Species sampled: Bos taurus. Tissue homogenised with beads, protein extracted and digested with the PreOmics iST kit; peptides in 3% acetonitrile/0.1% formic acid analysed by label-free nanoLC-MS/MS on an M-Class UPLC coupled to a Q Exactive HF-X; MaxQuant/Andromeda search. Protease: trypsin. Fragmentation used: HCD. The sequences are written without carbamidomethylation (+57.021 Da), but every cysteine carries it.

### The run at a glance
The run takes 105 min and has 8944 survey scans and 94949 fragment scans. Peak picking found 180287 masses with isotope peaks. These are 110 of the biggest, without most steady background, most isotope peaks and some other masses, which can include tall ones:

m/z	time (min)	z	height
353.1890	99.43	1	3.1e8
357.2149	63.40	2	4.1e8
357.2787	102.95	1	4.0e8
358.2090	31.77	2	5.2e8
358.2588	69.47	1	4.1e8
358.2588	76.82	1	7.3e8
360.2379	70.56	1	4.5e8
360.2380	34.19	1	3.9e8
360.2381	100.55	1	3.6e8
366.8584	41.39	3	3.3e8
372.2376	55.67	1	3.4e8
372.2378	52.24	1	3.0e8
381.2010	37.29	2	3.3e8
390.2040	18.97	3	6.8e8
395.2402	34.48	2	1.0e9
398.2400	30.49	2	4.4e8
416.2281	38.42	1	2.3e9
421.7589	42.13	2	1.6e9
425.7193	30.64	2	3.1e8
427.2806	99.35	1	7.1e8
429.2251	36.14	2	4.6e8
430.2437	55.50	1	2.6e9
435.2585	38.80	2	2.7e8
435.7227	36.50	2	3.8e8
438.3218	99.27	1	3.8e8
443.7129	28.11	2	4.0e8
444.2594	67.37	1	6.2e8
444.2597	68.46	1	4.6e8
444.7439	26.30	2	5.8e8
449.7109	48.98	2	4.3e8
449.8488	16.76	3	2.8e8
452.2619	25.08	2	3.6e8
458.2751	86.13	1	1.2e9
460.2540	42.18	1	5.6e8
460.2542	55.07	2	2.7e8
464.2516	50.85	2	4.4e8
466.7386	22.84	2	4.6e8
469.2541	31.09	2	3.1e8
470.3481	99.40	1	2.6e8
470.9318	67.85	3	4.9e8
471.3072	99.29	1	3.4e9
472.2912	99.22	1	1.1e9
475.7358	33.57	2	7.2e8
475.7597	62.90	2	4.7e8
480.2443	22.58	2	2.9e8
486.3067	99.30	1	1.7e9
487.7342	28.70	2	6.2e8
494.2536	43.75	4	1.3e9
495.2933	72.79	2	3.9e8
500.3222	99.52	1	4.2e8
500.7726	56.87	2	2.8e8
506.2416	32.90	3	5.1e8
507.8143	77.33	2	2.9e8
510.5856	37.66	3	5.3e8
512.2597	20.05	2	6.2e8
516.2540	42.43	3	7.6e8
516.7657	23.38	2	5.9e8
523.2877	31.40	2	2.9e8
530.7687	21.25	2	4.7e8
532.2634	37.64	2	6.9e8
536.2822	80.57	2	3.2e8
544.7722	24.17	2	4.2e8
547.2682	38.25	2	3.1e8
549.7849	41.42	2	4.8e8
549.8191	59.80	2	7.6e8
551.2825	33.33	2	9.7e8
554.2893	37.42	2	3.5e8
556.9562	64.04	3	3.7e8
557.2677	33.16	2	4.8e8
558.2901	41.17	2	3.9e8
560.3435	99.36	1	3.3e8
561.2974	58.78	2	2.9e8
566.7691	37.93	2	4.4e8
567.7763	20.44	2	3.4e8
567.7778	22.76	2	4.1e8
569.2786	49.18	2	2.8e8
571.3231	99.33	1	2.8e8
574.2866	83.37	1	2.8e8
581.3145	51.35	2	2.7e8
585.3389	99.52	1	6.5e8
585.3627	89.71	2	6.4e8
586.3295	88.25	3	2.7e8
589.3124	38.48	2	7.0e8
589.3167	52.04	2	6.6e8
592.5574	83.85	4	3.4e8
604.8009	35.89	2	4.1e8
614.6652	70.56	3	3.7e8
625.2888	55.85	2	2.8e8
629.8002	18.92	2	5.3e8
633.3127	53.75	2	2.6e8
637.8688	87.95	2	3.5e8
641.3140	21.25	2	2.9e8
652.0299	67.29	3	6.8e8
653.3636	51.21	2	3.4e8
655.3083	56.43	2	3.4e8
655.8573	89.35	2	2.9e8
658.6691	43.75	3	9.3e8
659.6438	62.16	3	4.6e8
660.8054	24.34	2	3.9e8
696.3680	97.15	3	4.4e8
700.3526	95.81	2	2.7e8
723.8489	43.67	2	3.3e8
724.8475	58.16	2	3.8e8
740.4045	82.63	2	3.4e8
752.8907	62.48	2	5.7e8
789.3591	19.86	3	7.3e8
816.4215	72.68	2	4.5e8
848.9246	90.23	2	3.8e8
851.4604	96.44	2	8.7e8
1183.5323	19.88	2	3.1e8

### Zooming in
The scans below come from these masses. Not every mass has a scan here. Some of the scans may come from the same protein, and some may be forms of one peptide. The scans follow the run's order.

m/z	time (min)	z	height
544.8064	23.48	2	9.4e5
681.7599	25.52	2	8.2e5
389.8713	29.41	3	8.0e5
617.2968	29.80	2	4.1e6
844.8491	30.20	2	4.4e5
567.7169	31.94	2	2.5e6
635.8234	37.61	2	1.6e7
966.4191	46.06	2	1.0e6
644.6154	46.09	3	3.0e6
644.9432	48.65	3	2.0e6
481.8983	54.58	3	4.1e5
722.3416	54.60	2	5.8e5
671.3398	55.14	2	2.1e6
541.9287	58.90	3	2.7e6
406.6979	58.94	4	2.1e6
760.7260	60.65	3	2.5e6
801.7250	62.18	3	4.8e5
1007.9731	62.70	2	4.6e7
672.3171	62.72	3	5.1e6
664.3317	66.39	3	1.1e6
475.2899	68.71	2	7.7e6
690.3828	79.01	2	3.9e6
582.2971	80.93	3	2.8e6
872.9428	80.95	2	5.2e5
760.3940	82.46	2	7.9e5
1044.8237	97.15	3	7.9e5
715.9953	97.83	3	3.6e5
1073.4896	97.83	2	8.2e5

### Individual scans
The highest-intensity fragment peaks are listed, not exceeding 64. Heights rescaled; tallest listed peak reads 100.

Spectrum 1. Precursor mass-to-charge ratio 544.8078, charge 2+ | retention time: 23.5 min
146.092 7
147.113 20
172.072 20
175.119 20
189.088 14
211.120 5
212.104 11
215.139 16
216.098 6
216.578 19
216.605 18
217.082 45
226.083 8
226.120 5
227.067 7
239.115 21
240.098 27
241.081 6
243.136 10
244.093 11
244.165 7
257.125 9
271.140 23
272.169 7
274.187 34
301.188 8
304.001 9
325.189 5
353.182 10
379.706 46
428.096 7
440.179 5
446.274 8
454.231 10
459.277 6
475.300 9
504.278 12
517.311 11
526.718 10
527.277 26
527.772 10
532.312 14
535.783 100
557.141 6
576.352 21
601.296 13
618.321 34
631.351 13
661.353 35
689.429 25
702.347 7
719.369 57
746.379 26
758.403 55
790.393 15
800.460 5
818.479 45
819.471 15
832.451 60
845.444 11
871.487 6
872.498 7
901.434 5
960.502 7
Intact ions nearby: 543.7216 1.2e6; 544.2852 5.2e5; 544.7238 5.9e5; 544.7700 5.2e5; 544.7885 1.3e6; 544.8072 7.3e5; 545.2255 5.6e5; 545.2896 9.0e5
Interpretation: NGVELTATRK
Reliability: 99%
Identified fragments: 147.113 = y1, 172.072 = b2, 271.140 = b3, 459.277 = y8²⁺, 475.300 = y4, 576.352 = y5, 689.429 = y6, 800.460 = y7-H2O, 818.479 = y7
Apparently also in the isolation window: QDVDNASLAR, 2+, precursor 544.77. Ions: 175.119 = y1, 244.093 = b2, 446.274 = y4, 517.311 = y5, 631.351 = y6, 746.379 = y7, 845.444 = y8

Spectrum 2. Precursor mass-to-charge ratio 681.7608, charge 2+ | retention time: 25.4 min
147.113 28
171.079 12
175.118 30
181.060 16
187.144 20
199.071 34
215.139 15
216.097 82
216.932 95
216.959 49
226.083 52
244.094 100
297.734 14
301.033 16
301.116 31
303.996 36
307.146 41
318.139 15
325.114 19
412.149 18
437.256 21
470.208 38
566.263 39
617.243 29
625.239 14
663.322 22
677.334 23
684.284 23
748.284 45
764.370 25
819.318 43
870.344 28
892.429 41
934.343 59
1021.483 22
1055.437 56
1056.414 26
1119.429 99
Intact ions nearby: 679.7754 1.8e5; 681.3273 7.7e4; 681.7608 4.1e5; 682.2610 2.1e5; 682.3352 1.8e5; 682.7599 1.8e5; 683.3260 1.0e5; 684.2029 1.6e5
Interpretation: NEGQDAMM[+15.9949]YCK
Reliability: 95%
Identified fragments: 147.113 = y1, 216.097 = a2, 226.083 = b2-H2O, 244.094 = b2, 301.116 = b3, 307.146 = y2, 412.149 = b4-NH3, 470.208 = y3, 617.243 = y4, 684.284 = y5-CH4SO, 748.284 = y5, 819.318 = y6, 934.343 = y7, 1055.437 = y9-CH4SO, 1119.429 = y9

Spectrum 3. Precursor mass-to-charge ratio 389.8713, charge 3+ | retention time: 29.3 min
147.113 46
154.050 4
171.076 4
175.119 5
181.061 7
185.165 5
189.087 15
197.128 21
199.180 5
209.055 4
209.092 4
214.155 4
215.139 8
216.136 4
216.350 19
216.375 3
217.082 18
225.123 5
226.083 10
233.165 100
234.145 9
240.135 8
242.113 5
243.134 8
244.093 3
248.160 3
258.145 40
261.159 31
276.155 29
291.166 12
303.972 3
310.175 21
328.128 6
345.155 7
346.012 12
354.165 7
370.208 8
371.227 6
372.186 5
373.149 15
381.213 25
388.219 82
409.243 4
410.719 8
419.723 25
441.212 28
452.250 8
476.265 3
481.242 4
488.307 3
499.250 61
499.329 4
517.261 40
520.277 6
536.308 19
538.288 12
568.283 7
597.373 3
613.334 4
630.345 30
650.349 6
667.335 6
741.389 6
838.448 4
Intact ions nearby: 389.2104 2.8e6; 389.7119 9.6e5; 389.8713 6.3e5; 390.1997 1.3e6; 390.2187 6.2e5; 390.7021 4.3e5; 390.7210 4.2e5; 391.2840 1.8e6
Interpretation: SELPQDLHTK
Reliability: 90%
Identified fragments: 147.113 = y1, 189.087 = a2, 217.082 = b2, 248.160 = y2, 410.719 = y7-H2O²⁺, 419.723 = y7²⁺, 476.265 = y8²⁺, 613.334 = y5, 741.389 = y6, 838.448 = y7

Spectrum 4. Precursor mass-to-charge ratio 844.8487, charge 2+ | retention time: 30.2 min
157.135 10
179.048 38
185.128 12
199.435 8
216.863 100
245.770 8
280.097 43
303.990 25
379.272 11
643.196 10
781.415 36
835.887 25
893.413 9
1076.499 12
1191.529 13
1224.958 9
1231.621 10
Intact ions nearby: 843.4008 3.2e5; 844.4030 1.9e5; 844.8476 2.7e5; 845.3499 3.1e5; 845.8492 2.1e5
Interpretation: LAEQAERYDDM[+15.9949]ATC
Reliability: 90%
Identified fragments: 157.135 = a2, 179.048 = y1, 185.128 = b2, 280.097 = y2, 1076.499 = b9, 1191.529 = b10

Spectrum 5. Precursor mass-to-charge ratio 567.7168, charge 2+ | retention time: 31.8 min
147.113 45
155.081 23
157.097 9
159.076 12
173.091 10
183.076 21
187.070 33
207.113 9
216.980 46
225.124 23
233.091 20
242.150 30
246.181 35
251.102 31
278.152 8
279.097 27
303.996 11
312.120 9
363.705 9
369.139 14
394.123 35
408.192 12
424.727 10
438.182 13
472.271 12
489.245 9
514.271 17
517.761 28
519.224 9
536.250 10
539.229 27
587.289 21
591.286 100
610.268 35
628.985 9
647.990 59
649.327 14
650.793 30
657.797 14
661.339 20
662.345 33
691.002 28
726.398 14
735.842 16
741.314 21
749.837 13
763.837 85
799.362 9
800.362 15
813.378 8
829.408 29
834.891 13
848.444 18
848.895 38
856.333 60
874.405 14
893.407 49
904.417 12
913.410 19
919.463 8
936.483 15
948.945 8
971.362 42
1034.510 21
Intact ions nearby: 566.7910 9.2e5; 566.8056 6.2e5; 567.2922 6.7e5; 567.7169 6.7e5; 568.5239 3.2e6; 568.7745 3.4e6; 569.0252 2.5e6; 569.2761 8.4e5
Interpretation: YDDMATCMK
Reliability: 99%
Identified fragments: 147.113 = y1, 251.102 = a2, 278.152 = y2, 279.097 = b2, 394.123 = b3, 438.182 = y3, 539.229 = y4, 610.268 = y5, 856.333 = y7, 971.362 = y8

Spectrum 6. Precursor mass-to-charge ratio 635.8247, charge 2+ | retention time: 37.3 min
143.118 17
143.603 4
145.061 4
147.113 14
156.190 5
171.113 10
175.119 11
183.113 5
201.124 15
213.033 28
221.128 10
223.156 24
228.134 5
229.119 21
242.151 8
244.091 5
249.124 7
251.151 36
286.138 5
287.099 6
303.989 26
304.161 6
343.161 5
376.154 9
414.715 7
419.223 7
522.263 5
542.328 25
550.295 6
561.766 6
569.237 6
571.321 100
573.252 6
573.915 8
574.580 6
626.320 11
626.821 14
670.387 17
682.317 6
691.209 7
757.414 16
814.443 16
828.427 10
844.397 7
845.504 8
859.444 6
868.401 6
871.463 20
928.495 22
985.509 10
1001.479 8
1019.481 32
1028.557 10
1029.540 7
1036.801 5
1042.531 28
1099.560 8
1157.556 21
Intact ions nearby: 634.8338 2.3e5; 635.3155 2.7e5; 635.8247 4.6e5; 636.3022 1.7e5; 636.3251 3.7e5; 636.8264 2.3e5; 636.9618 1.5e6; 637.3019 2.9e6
Interpretation: IN[+0.9840]GGGGGSVPGIER
Reliability: 99%
Identified fragments: 143.118 = internal GI-CO, 145.061 = internal GS, 171.113 = internal GI, 175.119 = y1, 201.124 = a2, 229.119 = b2, 286.138 = b3, 287.099 = internal N[+0.9840]GGG, 304.161 = y2, 343.161 = b4, 571.321 = y5, 626.821 = prec-H2O²⁺, 670.387 = y6, 682.317 = b9-H2O, 757.414 = y7, 814.443 = y8, 871.463 = y9, 928.495 = y10, 985.509 = y11, 1042.531 = y12, 1157.556 = y13

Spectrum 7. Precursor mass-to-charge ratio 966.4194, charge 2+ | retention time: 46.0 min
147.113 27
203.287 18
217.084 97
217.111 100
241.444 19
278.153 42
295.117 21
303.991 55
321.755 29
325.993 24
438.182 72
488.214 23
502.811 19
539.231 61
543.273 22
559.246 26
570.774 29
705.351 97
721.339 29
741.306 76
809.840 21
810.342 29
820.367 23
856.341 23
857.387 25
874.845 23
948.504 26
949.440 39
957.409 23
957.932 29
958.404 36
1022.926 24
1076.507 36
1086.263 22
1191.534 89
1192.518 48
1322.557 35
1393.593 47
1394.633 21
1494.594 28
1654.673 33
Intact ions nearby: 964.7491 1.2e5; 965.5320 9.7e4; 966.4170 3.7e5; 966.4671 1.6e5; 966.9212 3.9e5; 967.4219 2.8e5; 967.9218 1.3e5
Against scan 5, the neutral mass is about 797.41 Da heavier. Shared peaks include that scan's y1, y2, y3, y4 and y7. Moved by the same mass: that scan's b2 to 1076.507 (b9 here), b3 to 1191.534 (b10 here).
Interpretation: LAEQAERYDDMATCMK
Reliability: 99%
Identified fragments: 147.113 = y1, 278.153 = y2, 438.182 = y3, 539.231 = y4, 741.306 = y6, 809.840 = y13²⁺, 810.342 = y13²⁺ isotope, 856.341 = y7, 957.409 = prec-H2O²⁺, 1076.507 = b9, 1191.534 = b10, 1322.557 = b11, 1393.593 = b12, 1654.673 = b14

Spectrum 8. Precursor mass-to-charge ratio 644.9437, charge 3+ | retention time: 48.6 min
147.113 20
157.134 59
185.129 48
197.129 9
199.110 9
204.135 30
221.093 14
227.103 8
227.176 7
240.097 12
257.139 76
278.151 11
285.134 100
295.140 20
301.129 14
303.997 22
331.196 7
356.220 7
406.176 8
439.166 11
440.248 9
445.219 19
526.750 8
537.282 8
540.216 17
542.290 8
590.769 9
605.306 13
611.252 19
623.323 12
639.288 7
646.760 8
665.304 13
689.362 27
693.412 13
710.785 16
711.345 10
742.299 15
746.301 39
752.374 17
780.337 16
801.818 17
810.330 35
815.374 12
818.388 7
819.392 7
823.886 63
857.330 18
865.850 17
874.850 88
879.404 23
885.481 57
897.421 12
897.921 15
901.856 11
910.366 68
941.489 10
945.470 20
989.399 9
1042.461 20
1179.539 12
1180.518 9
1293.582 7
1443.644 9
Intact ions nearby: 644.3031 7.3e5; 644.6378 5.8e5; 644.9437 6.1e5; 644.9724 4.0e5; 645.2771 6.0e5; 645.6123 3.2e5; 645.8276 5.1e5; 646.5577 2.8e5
Interpretation: unidentified

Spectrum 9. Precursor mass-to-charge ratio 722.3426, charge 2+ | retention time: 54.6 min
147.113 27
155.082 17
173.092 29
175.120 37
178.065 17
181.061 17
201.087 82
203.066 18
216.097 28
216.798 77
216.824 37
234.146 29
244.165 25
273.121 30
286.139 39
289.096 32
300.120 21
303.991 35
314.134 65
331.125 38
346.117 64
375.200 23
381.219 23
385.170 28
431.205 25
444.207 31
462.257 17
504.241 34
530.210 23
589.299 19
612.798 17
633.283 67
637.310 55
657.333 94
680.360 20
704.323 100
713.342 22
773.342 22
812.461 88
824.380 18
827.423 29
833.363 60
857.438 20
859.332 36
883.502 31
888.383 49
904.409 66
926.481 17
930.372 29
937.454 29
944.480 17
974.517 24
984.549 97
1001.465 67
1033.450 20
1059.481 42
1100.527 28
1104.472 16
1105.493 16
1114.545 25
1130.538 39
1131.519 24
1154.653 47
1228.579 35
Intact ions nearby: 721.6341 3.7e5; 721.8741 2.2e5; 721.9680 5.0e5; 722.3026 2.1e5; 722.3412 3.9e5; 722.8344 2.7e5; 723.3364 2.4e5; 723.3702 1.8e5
Interpretation: SQGAYQEAFDISK
Reliability: 90%
Identified fragments: 147.113 = y1, 216.097 = b2, 234.146 = y2, 273.121 = b3, 462.257 = y4, 680.360 = y6, 713.342 = prec-H2O²⁺, 937.454 = y8, 1100.527 = y9, 1228.579 = y11

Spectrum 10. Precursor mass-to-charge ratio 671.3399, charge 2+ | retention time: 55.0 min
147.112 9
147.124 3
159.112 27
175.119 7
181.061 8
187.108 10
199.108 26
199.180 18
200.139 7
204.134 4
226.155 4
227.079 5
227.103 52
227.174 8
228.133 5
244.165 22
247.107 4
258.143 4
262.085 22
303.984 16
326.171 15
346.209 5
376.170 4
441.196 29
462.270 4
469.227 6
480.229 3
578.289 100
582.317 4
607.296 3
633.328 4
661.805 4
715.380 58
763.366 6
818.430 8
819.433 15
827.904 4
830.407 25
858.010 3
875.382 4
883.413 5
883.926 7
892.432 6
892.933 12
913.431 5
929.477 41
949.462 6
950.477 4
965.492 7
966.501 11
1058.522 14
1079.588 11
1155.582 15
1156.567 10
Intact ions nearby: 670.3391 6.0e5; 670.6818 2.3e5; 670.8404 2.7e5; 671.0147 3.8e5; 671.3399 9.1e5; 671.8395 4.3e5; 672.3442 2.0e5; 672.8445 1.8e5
Interpretation: SVPEVDPAATMPK
Reliability: 99%
Identified fragments: 147.112 = y1, 159.112 = a2, 187.108 = b2, 199.108 = internal PE-CO, 226.155 = y2-H2O, 227.103 = internal PE, 244.165 = y2, 326.171 = internal VPE, 441.196 = internal PEVD, 578.289 = y11²⁺, 715.380 = y7, 830.407 = y8, 929.477 = y9, 949.462 = b10-H2O, 1058.522 = y10

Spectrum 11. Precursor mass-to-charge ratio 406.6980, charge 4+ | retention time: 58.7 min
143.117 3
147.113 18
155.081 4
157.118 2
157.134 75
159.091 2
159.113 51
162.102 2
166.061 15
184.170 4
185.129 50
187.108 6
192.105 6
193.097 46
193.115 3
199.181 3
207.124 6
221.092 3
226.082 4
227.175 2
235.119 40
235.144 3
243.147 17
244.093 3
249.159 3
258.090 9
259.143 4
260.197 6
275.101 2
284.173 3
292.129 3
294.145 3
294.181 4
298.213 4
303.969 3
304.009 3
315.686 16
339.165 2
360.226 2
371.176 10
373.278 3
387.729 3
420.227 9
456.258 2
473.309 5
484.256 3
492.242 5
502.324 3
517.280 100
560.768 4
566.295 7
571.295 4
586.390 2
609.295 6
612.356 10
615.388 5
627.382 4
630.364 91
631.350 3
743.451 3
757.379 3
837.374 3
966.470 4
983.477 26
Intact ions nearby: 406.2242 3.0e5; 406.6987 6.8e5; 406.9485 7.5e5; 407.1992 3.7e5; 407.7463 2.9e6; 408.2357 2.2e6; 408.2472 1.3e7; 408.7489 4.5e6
Interpretation: SVGYPHPEWTWHK
Reliability: 99%
Identified fragments: 147.113 = y1, 159.091 = W immonium, 159.113 = a2, 187.108 = b2, 284.173 = y2, 492.242 = y7²⁺, 560.768 = y8²⁺, 571.295 = y4, 609.295 = y9²⁺, 757.379 = y5, 983.477 = y7

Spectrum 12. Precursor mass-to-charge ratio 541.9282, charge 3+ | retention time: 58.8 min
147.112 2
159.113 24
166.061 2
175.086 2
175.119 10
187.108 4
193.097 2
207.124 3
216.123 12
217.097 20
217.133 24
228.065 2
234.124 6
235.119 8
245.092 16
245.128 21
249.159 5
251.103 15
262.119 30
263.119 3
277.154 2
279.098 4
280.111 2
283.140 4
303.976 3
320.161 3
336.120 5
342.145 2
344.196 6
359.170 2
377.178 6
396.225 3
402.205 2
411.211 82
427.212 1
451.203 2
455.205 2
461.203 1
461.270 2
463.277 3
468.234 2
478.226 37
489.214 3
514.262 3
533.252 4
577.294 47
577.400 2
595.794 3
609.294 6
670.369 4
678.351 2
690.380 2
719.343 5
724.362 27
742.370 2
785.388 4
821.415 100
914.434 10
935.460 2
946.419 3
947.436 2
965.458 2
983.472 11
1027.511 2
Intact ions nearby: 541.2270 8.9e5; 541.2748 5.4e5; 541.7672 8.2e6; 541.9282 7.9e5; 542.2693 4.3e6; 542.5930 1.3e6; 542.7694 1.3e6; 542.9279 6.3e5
Same neutral mass as scan 11, at another charge and at about the same time. Recurring here: that scan's b2, y1, y7 and y9²⁺.
Interpretation: SVGYPHPEWTWHK
Reliability: 90%
Identified fragments: 147.112 = y1, 159.113 = a2, 187.108 = b2, 609.294 = y9²⁺, 719.343 = y11²⁺, 965.458 = y7-H2O, 983.472 = y7
Apparently also in the isolation window: FNPFVTSDR, 2+, precursor 541.77. Ions: 175.119 = y1, 262.119 = b2, 359.170 = b3, 377.178 = y3, 478.226 = y4, 577.294 = y5, 724.362 = y6, 821.415 = y7, 935.460 = y8

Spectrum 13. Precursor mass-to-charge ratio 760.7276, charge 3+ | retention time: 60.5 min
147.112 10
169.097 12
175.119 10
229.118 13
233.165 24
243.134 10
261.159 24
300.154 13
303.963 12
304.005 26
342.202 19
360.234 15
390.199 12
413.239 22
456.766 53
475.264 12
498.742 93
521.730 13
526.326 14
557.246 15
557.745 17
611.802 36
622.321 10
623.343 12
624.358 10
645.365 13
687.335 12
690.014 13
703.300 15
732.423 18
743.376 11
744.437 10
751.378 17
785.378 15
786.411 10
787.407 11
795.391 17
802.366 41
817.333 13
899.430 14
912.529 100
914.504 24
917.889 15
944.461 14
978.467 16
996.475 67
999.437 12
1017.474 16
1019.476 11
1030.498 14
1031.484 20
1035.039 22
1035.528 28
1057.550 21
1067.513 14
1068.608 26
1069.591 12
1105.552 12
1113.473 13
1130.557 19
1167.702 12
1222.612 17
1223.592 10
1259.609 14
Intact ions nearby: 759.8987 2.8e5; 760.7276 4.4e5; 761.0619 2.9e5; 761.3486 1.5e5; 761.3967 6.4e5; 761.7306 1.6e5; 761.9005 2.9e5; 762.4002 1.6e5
Interpretation: NPPTYEDPQAVGVPAVAVDGRK
Reliability: 90%
Identified fragments: 147.112 = y1, 360.234 = y3, 456.766 = y9²⁺, 475.264 = y4, 645.365 = y6, 732.423 = y15²⁺, 744.437 = y7, 817.333 = b7, 912.529 = y9, 1035.039 = y20²⁺, 1067.513 = b21²⁺, 1068.608 = y11, 1113.473 = b10, 1167.702 = y12

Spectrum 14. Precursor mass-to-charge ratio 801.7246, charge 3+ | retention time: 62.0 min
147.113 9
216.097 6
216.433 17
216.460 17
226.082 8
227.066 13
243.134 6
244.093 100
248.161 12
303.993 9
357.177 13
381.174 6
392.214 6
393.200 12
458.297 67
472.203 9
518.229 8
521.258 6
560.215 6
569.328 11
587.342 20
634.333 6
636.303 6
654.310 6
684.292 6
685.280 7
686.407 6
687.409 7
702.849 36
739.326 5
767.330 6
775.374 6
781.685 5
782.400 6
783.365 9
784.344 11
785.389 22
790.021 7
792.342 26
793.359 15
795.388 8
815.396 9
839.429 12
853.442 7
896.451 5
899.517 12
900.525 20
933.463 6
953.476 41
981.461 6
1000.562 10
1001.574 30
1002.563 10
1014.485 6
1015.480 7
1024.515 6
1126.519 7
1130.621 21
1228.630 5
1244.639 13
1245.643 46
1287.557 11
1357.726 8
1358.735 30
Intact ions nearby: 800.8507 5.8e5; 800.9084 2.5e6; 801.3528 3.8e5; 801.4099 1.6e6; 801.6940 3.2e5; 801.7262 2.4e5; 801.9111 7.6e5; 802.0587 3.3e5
Interpretation: AAEM[+15.9949]VPSLPSPPADAPAPASNPSGR
Reliability: 90%
Identified fragments: 393.200 = y8²⁺, 518.229 = b5, 654.310 = y14²⁺, 684.292 = b7-H2O, 702.849 = y15²⁺, 785.389 = y8, 815.396 = b8, 953.476 = y10, 981.461 = b10-H2O, 1024.515 = y11

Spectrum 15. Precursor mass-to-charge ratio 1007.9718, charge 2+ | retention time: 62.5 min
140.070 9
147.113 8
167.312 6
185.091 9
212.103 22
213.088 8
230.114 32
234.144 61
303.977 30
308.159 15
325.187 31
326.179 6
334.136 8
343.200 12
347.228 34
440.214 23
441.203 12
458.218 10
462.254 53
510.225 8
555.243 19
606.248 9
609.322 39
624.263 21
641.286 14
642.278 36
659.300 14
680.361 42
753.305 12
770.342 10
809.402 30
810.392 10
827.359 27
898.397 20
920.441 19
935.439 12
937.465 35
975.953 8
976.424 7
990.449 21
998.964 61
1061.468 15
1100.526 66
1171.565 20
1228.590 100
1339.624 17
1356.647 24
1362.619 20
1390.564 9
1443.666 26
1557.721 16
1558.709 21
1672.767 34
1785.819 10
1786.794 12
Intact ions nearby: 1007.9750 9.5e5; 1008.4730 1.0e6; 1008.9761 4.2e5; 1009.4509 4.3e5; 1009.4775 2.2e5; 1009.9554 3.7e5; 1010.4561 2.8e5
Against scan 9, the neutral mass is about 571.26 Da heavier. Recurring here: that scan's y1, y2, y4, y6, y8, y9 and y11.
Interpretation: QTIDNSQGAYQEAFDISK
Reliability: 99%
Identified fragments: 147.113 = y1, 212.103 = b2-H2O, 213.088 = b2-NH3, 230.114 = b2, 234.144 = y2, 325.187 = b3-H2O, 343.200 = b3, 347.228 = y3, 440.214 = b4-H2O, 441.203 = b4-NH3, 458.218 = b4, 462.254 = y4, 555.243 = b5-NH3, 609.322 = y5, 641.286 = b6-H2O, 642.278 = b6-NH3, 659.300 = b6, 680.361 = y6, 770.342 = b7-NH3, 809.402 = y7, 827.359 = b8-NH3, 898.397 = b9-NH3, 920.441 = y8-NH3, 935.439 = y17-NH3²⁺, 937.465 = y8, 998.964 = prec-H2O²⁺, 1061.468 = b10-NH3, 1100.526 = y9, 1171.565 = y10, 1228.590 = y11, 1339.624 = y12-NH3, 1356.647 = y12, 1443.666 = y13, 1557.721 = y14, 1672.767 = y15, 1785.819 = y16

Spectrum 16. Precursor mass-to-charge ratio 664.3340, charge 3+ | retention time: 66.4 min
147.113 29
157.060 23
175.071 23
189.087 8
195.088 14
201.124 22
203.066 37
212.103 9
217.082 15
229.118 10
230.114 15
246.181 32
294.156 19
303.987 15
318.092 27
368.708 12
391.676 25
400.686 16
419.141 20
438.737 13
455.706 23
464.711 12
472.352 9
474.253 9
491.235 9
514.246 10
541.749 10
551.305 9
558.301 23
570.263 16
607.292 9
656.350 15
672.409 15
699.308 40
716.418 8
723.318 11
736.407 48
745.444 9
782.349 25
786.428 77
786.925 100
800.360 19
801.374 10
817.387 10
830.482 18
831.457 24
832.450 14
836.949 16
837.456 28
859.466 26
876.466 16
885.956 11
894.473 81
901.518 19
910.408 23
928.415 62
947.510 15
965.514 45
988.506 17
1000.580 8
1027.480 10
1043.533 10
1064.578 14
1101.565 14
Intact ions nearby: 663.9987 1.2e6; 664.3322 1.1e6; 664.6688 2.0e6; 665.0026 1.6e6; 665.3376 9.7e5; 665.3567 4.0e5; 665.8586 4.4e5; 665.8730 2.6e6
Interpretation: SDDTPNRPYLDEDLLVK picked at isotope +1
Reliability: 90%
Identified fragments: 147.113 = y1, 175.071 = a2, 203.066 = b2, 246.181 = y2, 318.092 = b3, 419.141 = b4, 472.352 = y4, 558.301 = y14³⁺, 716.418 = y6, 786.428 = y13²⁺, 786.925 = y13²⁺ isotope, 831.457 = y7, 836.949 = y14²⁺, 885.956 = y15-NH3²⁺, 894.473 = y15²⁺
Apparently also in the isolation window: GHVFEETQVAGTPM[+15.9949]FVVK, 3+, precursor 664.67. Ions: 195.088 = b2, 294.156 = b3, 570.263 = b5, 699.308 = b6, 736.407 = y6, 800.360 = b7, 837.456 = y7, 928.415 = b8, 965.514 = y9, 1027.480 = b9, 1064.578 = y10

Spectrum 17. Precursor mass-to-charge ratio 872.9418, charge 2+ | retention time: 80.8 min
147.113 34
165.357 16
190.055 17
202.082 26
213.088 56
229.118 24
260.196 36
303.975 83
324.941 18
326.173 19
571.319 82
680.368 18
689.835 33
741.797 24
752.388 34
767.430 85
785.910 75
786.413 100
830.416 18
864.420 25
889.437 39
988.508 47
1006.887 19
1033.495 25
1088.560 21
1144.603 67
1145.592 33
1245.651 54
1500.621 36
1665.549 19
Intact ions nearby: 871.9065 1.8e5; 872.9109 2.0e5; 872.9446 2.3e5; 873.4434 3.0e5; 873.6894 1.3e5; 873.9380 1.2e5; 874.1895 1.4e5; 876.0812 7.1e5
Interpretation: SSPDLTGVVHAYEELK
Reliability: 99%
Identified fragments: 147.113 = y1, 260.196 = y2, 326.173 = internal PDL, 752.388 = y6, 785.910 = y14²⁺, 786.413 = y14²⁺ isotope, 864.420 = prec-NH3²⁺, 889.437 = y7, 988.508 = y8, 1144.603 = y10, 1245.651 = y11

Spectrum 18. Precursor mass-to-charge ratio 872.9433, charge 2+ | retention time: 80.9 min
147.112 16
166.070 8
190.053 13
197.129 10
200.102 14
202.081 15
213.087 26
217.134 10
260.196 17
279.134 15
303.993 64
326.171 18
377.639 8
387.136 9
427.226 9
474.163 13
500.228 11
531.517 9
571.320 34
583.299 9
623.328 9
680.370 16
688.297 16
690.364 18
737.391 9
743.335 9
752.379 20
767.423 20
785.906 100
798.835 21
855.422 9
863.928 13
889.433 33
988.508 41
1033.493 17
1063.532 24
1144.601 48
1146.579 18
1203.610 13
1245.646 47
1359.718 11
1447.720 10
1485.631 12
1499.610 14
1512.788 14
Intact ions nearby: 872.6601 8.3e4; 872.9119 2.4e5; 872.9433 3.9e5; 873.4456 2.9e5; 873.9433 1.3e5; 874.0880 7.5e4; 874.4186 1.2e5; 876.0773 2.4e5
The same precursor as scan 17 and at about the same time. The peaks in common include scan 17's y1, y2, y6, y7, y8, y10, y11 and y14²⁺.
Interpretation: SSPDLTGVVHAYEELK
Reliability: 99%
Identified fragments: 147.112 = y1, 213.087 = internal PD, 260.196 = y2, 326.171 = internal PDL, 500.228 = b5, 623.328 = y11²⁺, 737.391 = y13²⁺, 743.335 = b14²⁺, 752.379 = y6, 785.906 = y14²⁺, 863.928 = prec-H2O²⁺, 889.433 = y7, 988.508 = y8, 1144.601 = y10, 1245.646 = y11

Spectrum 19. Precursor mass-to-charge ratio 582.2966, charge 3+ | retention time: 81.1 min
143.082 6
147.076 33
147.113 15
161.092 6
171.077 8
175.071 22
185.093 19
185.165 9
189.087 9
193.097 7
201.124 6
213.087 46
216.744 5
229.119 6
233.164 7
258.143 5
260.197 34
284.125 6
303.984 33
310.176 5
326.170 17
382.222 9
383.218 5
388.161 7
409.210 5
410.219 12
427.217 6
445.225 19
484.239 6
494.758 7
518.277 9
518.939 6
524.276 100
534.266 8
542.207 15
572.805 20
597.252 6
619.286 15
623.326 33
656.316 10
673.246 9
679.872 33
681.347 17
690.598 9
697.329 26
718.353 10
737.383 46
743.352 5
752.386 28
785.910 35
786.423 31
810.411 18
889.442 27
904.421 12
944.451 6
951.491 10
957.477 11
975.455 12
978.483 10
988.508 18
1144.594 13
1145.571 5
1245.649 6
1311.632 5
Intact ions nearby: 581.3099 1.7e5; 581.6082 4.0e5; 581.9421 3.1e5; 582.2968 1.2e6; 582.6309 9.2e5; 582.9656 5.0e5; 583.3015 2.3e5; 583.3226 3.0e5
Same neutral mass as scan 17, in a different charge state and at about the same time. Shared peaks include that scan's y1, y2, y6, y7, y8, y10, y11 and y14²⁺.
Interpretation: SSPDLTGVVHAYEELK
Reliability: 99%
Identified fragments: 147.076 = a2, 147.113 = y1, 175.071 = b2, 185.093 = internal SP, 201.124 = internal DL-CO, 213.087 = internal PD, 229.119 = internal DL, 258.143 = internal TGV, 260.197 = y2, 326.170 = internal PDL, 427.217 = internal PDLT, 445.225 = y7²⁺, 484.239 = internal PDLTG, 494.758 = y8²⁺, 518.277 = y4, 524.276 = y14³⁺, 572.805 = y10²⁺, 623.326 = y11²⁺, 679.872 = y12²⁺, 681.347 = y5, 737.383 = y13²⁺, 743.352 = b14²⁺, 752.386 = y6, 785.910 = y14²⁺, 889.442 = y7, 988.508 = y8, 1144.594 = y10, 1245.649 = y11

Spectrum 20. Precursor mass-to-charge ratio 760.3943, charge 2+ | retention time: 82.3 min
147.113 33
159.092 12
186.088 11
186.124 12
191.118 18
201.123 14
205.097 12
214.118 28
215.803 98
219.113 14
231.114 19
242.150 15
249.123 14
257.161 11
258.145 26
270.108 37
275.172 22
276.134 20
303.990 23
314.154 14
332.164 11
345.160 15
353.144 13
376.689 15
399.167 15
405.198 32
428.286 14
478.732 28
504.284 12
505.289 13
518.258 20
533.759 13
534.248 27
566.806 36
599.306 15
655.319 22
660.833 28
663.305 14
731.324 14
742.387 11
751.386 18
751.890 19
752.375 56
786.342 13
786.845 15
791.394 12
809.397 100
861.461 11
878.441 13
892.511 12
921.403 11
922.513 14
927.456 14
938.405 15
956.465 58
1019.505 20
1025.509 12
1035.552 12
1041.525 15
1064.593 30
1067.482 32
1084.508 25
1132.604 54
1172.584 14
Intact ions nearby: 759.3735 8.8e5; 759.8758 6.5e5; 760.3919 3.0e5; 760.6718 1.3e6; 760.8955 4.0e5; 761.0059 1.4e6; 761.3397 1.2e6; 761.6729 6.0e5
Interpretation: QGTTPPIWYLTDK
Reliability: 90%
Identified fragments: 147.113 = y1, 159.092 = W immonium, 186.088 = b2, 270.108 = b3-NH3, 566.806 = y9²⁺, 751.386 = prec-H2O²⁺, 751.890 = prec-H2O²⁺ isotope, 1035.552 = y8, 1132.604 = y9

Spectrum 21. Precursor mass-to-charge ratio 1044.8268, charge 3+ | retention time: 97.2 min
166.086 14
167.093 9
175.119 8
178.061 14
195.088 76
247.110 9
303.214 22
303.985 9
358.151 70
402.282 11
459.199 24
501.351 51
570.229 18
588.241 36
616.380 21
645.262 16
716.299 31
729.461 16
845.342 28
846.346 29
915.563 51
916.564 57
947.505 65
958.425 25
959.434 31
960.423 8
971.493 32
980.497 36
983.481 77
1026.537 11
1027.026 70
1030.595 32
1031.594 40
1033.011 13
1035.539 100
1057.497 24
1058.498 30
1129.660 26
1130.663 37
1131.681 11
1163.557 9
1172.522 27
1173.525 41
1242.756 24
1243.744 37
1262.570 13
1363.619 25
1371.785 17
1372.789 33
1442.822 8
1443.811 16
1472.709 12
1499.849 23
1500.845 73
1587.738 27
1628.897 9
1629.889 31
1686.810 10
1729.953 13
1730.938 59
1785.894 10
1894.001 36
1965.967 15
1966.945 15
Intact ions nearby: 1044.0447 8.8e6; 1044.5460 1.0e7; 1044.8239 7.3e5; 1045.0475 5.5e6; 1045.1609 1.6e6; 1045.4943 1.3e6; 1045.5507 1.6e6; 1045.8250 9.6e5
Interpretation: VM[+15.9949]SEMLTEMVPGQEDSSDLELLQELHR
Reliability: 40%
Other possibilities: VMSEM[+15.9949]LTEMVPGQEDSSDLELLQELHR 10%; VMSEMLTEM[+15.9949]VPGQEDSSDLELLQELHR 5%
Localization is not certain.
Identified fragments, assuming the first: 175.119 = y1, 247.110 = b2, 983.481 = y17²⁺, 1033.011 = y18²⁺, 1965.967 = y17

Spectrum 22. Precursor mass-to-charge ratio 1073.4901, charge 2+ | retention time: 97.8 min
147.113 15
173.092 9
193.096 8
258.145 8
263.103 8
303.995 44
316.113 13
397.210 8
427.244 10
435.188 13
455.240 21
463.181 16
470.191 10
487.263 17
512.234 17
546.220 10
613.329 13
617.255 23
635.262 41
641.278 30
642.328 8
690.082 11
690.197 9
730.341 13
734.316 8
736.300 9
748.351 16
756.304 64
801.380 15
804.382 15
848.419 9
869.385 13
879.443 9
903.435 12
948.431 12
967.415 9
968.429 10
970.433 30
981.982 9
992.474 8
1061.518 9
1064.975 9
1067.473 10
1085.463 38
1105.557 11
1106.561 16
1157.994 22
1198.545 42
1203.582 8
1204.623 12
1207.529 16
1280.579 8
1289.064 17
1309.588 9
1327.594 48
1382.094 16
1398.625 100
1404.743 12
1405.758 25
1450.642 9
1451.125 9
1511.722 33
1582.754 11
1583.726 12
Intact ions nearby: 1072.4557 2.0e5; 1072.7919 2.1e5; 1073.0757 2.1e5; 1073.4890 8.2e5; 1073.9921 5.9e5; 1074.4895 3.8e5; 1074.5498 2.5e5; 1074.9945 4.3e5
Interpretation: TAFDEAIAELDTLN[+0.9840]EDSYK
Reliability: 99%
Identified fragments: 147.113 = y1, 173.092 = b2, 263.103 = internal FD, 316.113 = internal DEA, 397.210 = y3, 435.188 = b4, 463.181 = internal AFDE, 512.234 = y4, 546.220 = b5-H2O, 617.255 = b6-H2O, 635.262 = b6, 641.278 = y5, 730.341 = b7-H2O, 748.351 = b7, 756.304 = y6, 801.380 = b8-H2O, 869.385 = y7, 948.431 = b9, 970.433 = y8, 1061.518 = b10, 1064.975 = prec-NH3²⁺, 1085.463 = y9, 1198.545 = y10, 1309.588 = y11-H2O, 1327.594 = y11, 1398.625 = y12, 1511.722 = y13, 1582.754 = y14

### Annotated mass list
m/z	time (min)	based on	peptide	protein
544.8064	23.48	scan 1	NGVELTATRK	NPTN
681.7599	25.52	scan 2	NEGQDAMM[+15.9949]YCK	NPTN
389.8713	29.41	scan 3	SELPQDLHTK	a variant or close relative of PPP2R5D
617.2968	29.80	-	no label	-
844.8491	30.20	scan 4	LAEQAERYDDM[+15.9949]ATC	YWHAQ
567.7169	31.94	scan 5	YDDMATCMK	YWHAQ
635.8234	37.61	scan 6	IN[+0.9840]GGGGGSVPGIER	a variant or close relative of HNRNPM
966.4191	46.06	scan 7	LAEQAERYDDMATCMK	YWHAQ
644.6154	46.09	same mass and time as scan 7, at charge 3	LAEQAERYDDMATCMK	YWHAQ
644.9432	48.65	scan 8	no label	-
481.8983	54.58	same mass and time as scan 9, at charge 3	SQGAYQEAFDISK	YWHAQ
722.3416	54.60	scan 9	SQGAYQEAFDISK	YWHAQ
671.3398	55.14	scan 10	SVPEVDPAATMPK	TOM1L2
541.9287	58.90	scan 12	SVGYPHPEWTWHK	NPTN
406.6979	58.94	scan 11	SVGYPHPEWTWHK	NPTN
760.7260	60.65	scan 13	NPPTYEDPQAVGVPAVAVDGRK	TOM1L2
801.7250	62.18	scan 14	AAEM[+15.9949]VPSLPSPPADAPAPASNPSGR	TOM1L2
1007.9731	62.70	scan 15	QTIDNSQGAYQEAFDISK	YWHAQ
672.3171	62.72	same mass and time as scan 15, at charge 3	QTIDNSQGAYQEAFDISK	YWHAQ
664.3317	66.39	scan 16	SDDTPNRPYLDEDLLVK picked at isotope +1	SCG2
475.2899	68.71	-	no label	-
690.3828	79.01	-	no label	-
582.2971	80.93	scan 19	SSPDLTGVVHAYEELK	TOM1L2
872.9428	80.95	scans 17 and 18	SSPDLTGVVHAYEELK	TOM1L2
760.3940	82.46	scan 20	QGTTPPIWYLTDK	ADAR
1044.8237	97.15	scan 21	VM[+15.9949]SEMLTEMVPGQEDSSDLELLQELHR (only a guess)	TOM1L2, if the peptide is right
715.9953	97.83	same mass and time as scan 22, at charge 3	TAFDEAIAELDTLN[+0.9840]EDSYK	YWHAQ
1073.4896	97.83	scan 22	TAFDEAIAELDTLN[+0.9840]EDSYK	YWHAQ

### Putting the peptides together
- Scans 1, 2, 11 and 12: 3 peptides of Neuroplastin (NPTN, A0A3Q1LL79). These scans cover residues 187-196 and 250-273 of its 398 residues.
- Scans 4, 5, 7, 9, 15 and 22: 6 peptides of 14-3-3 protein theta (YWHAQ, Q3SZI4). These scans cover residues 12-27, 140-157 and 194-212 of its 245 residues.
- Scans 10, 13, 14, 17, 18 and 19: 4 peptides of Target of myb1 like 2 membrane trafficking protein (TOM1L2, A0AAA9SAI1). These scans cover residues 163-178, 201-213, 464-485 and 534-558 of its 571 residues. Scan 21 may belong here too.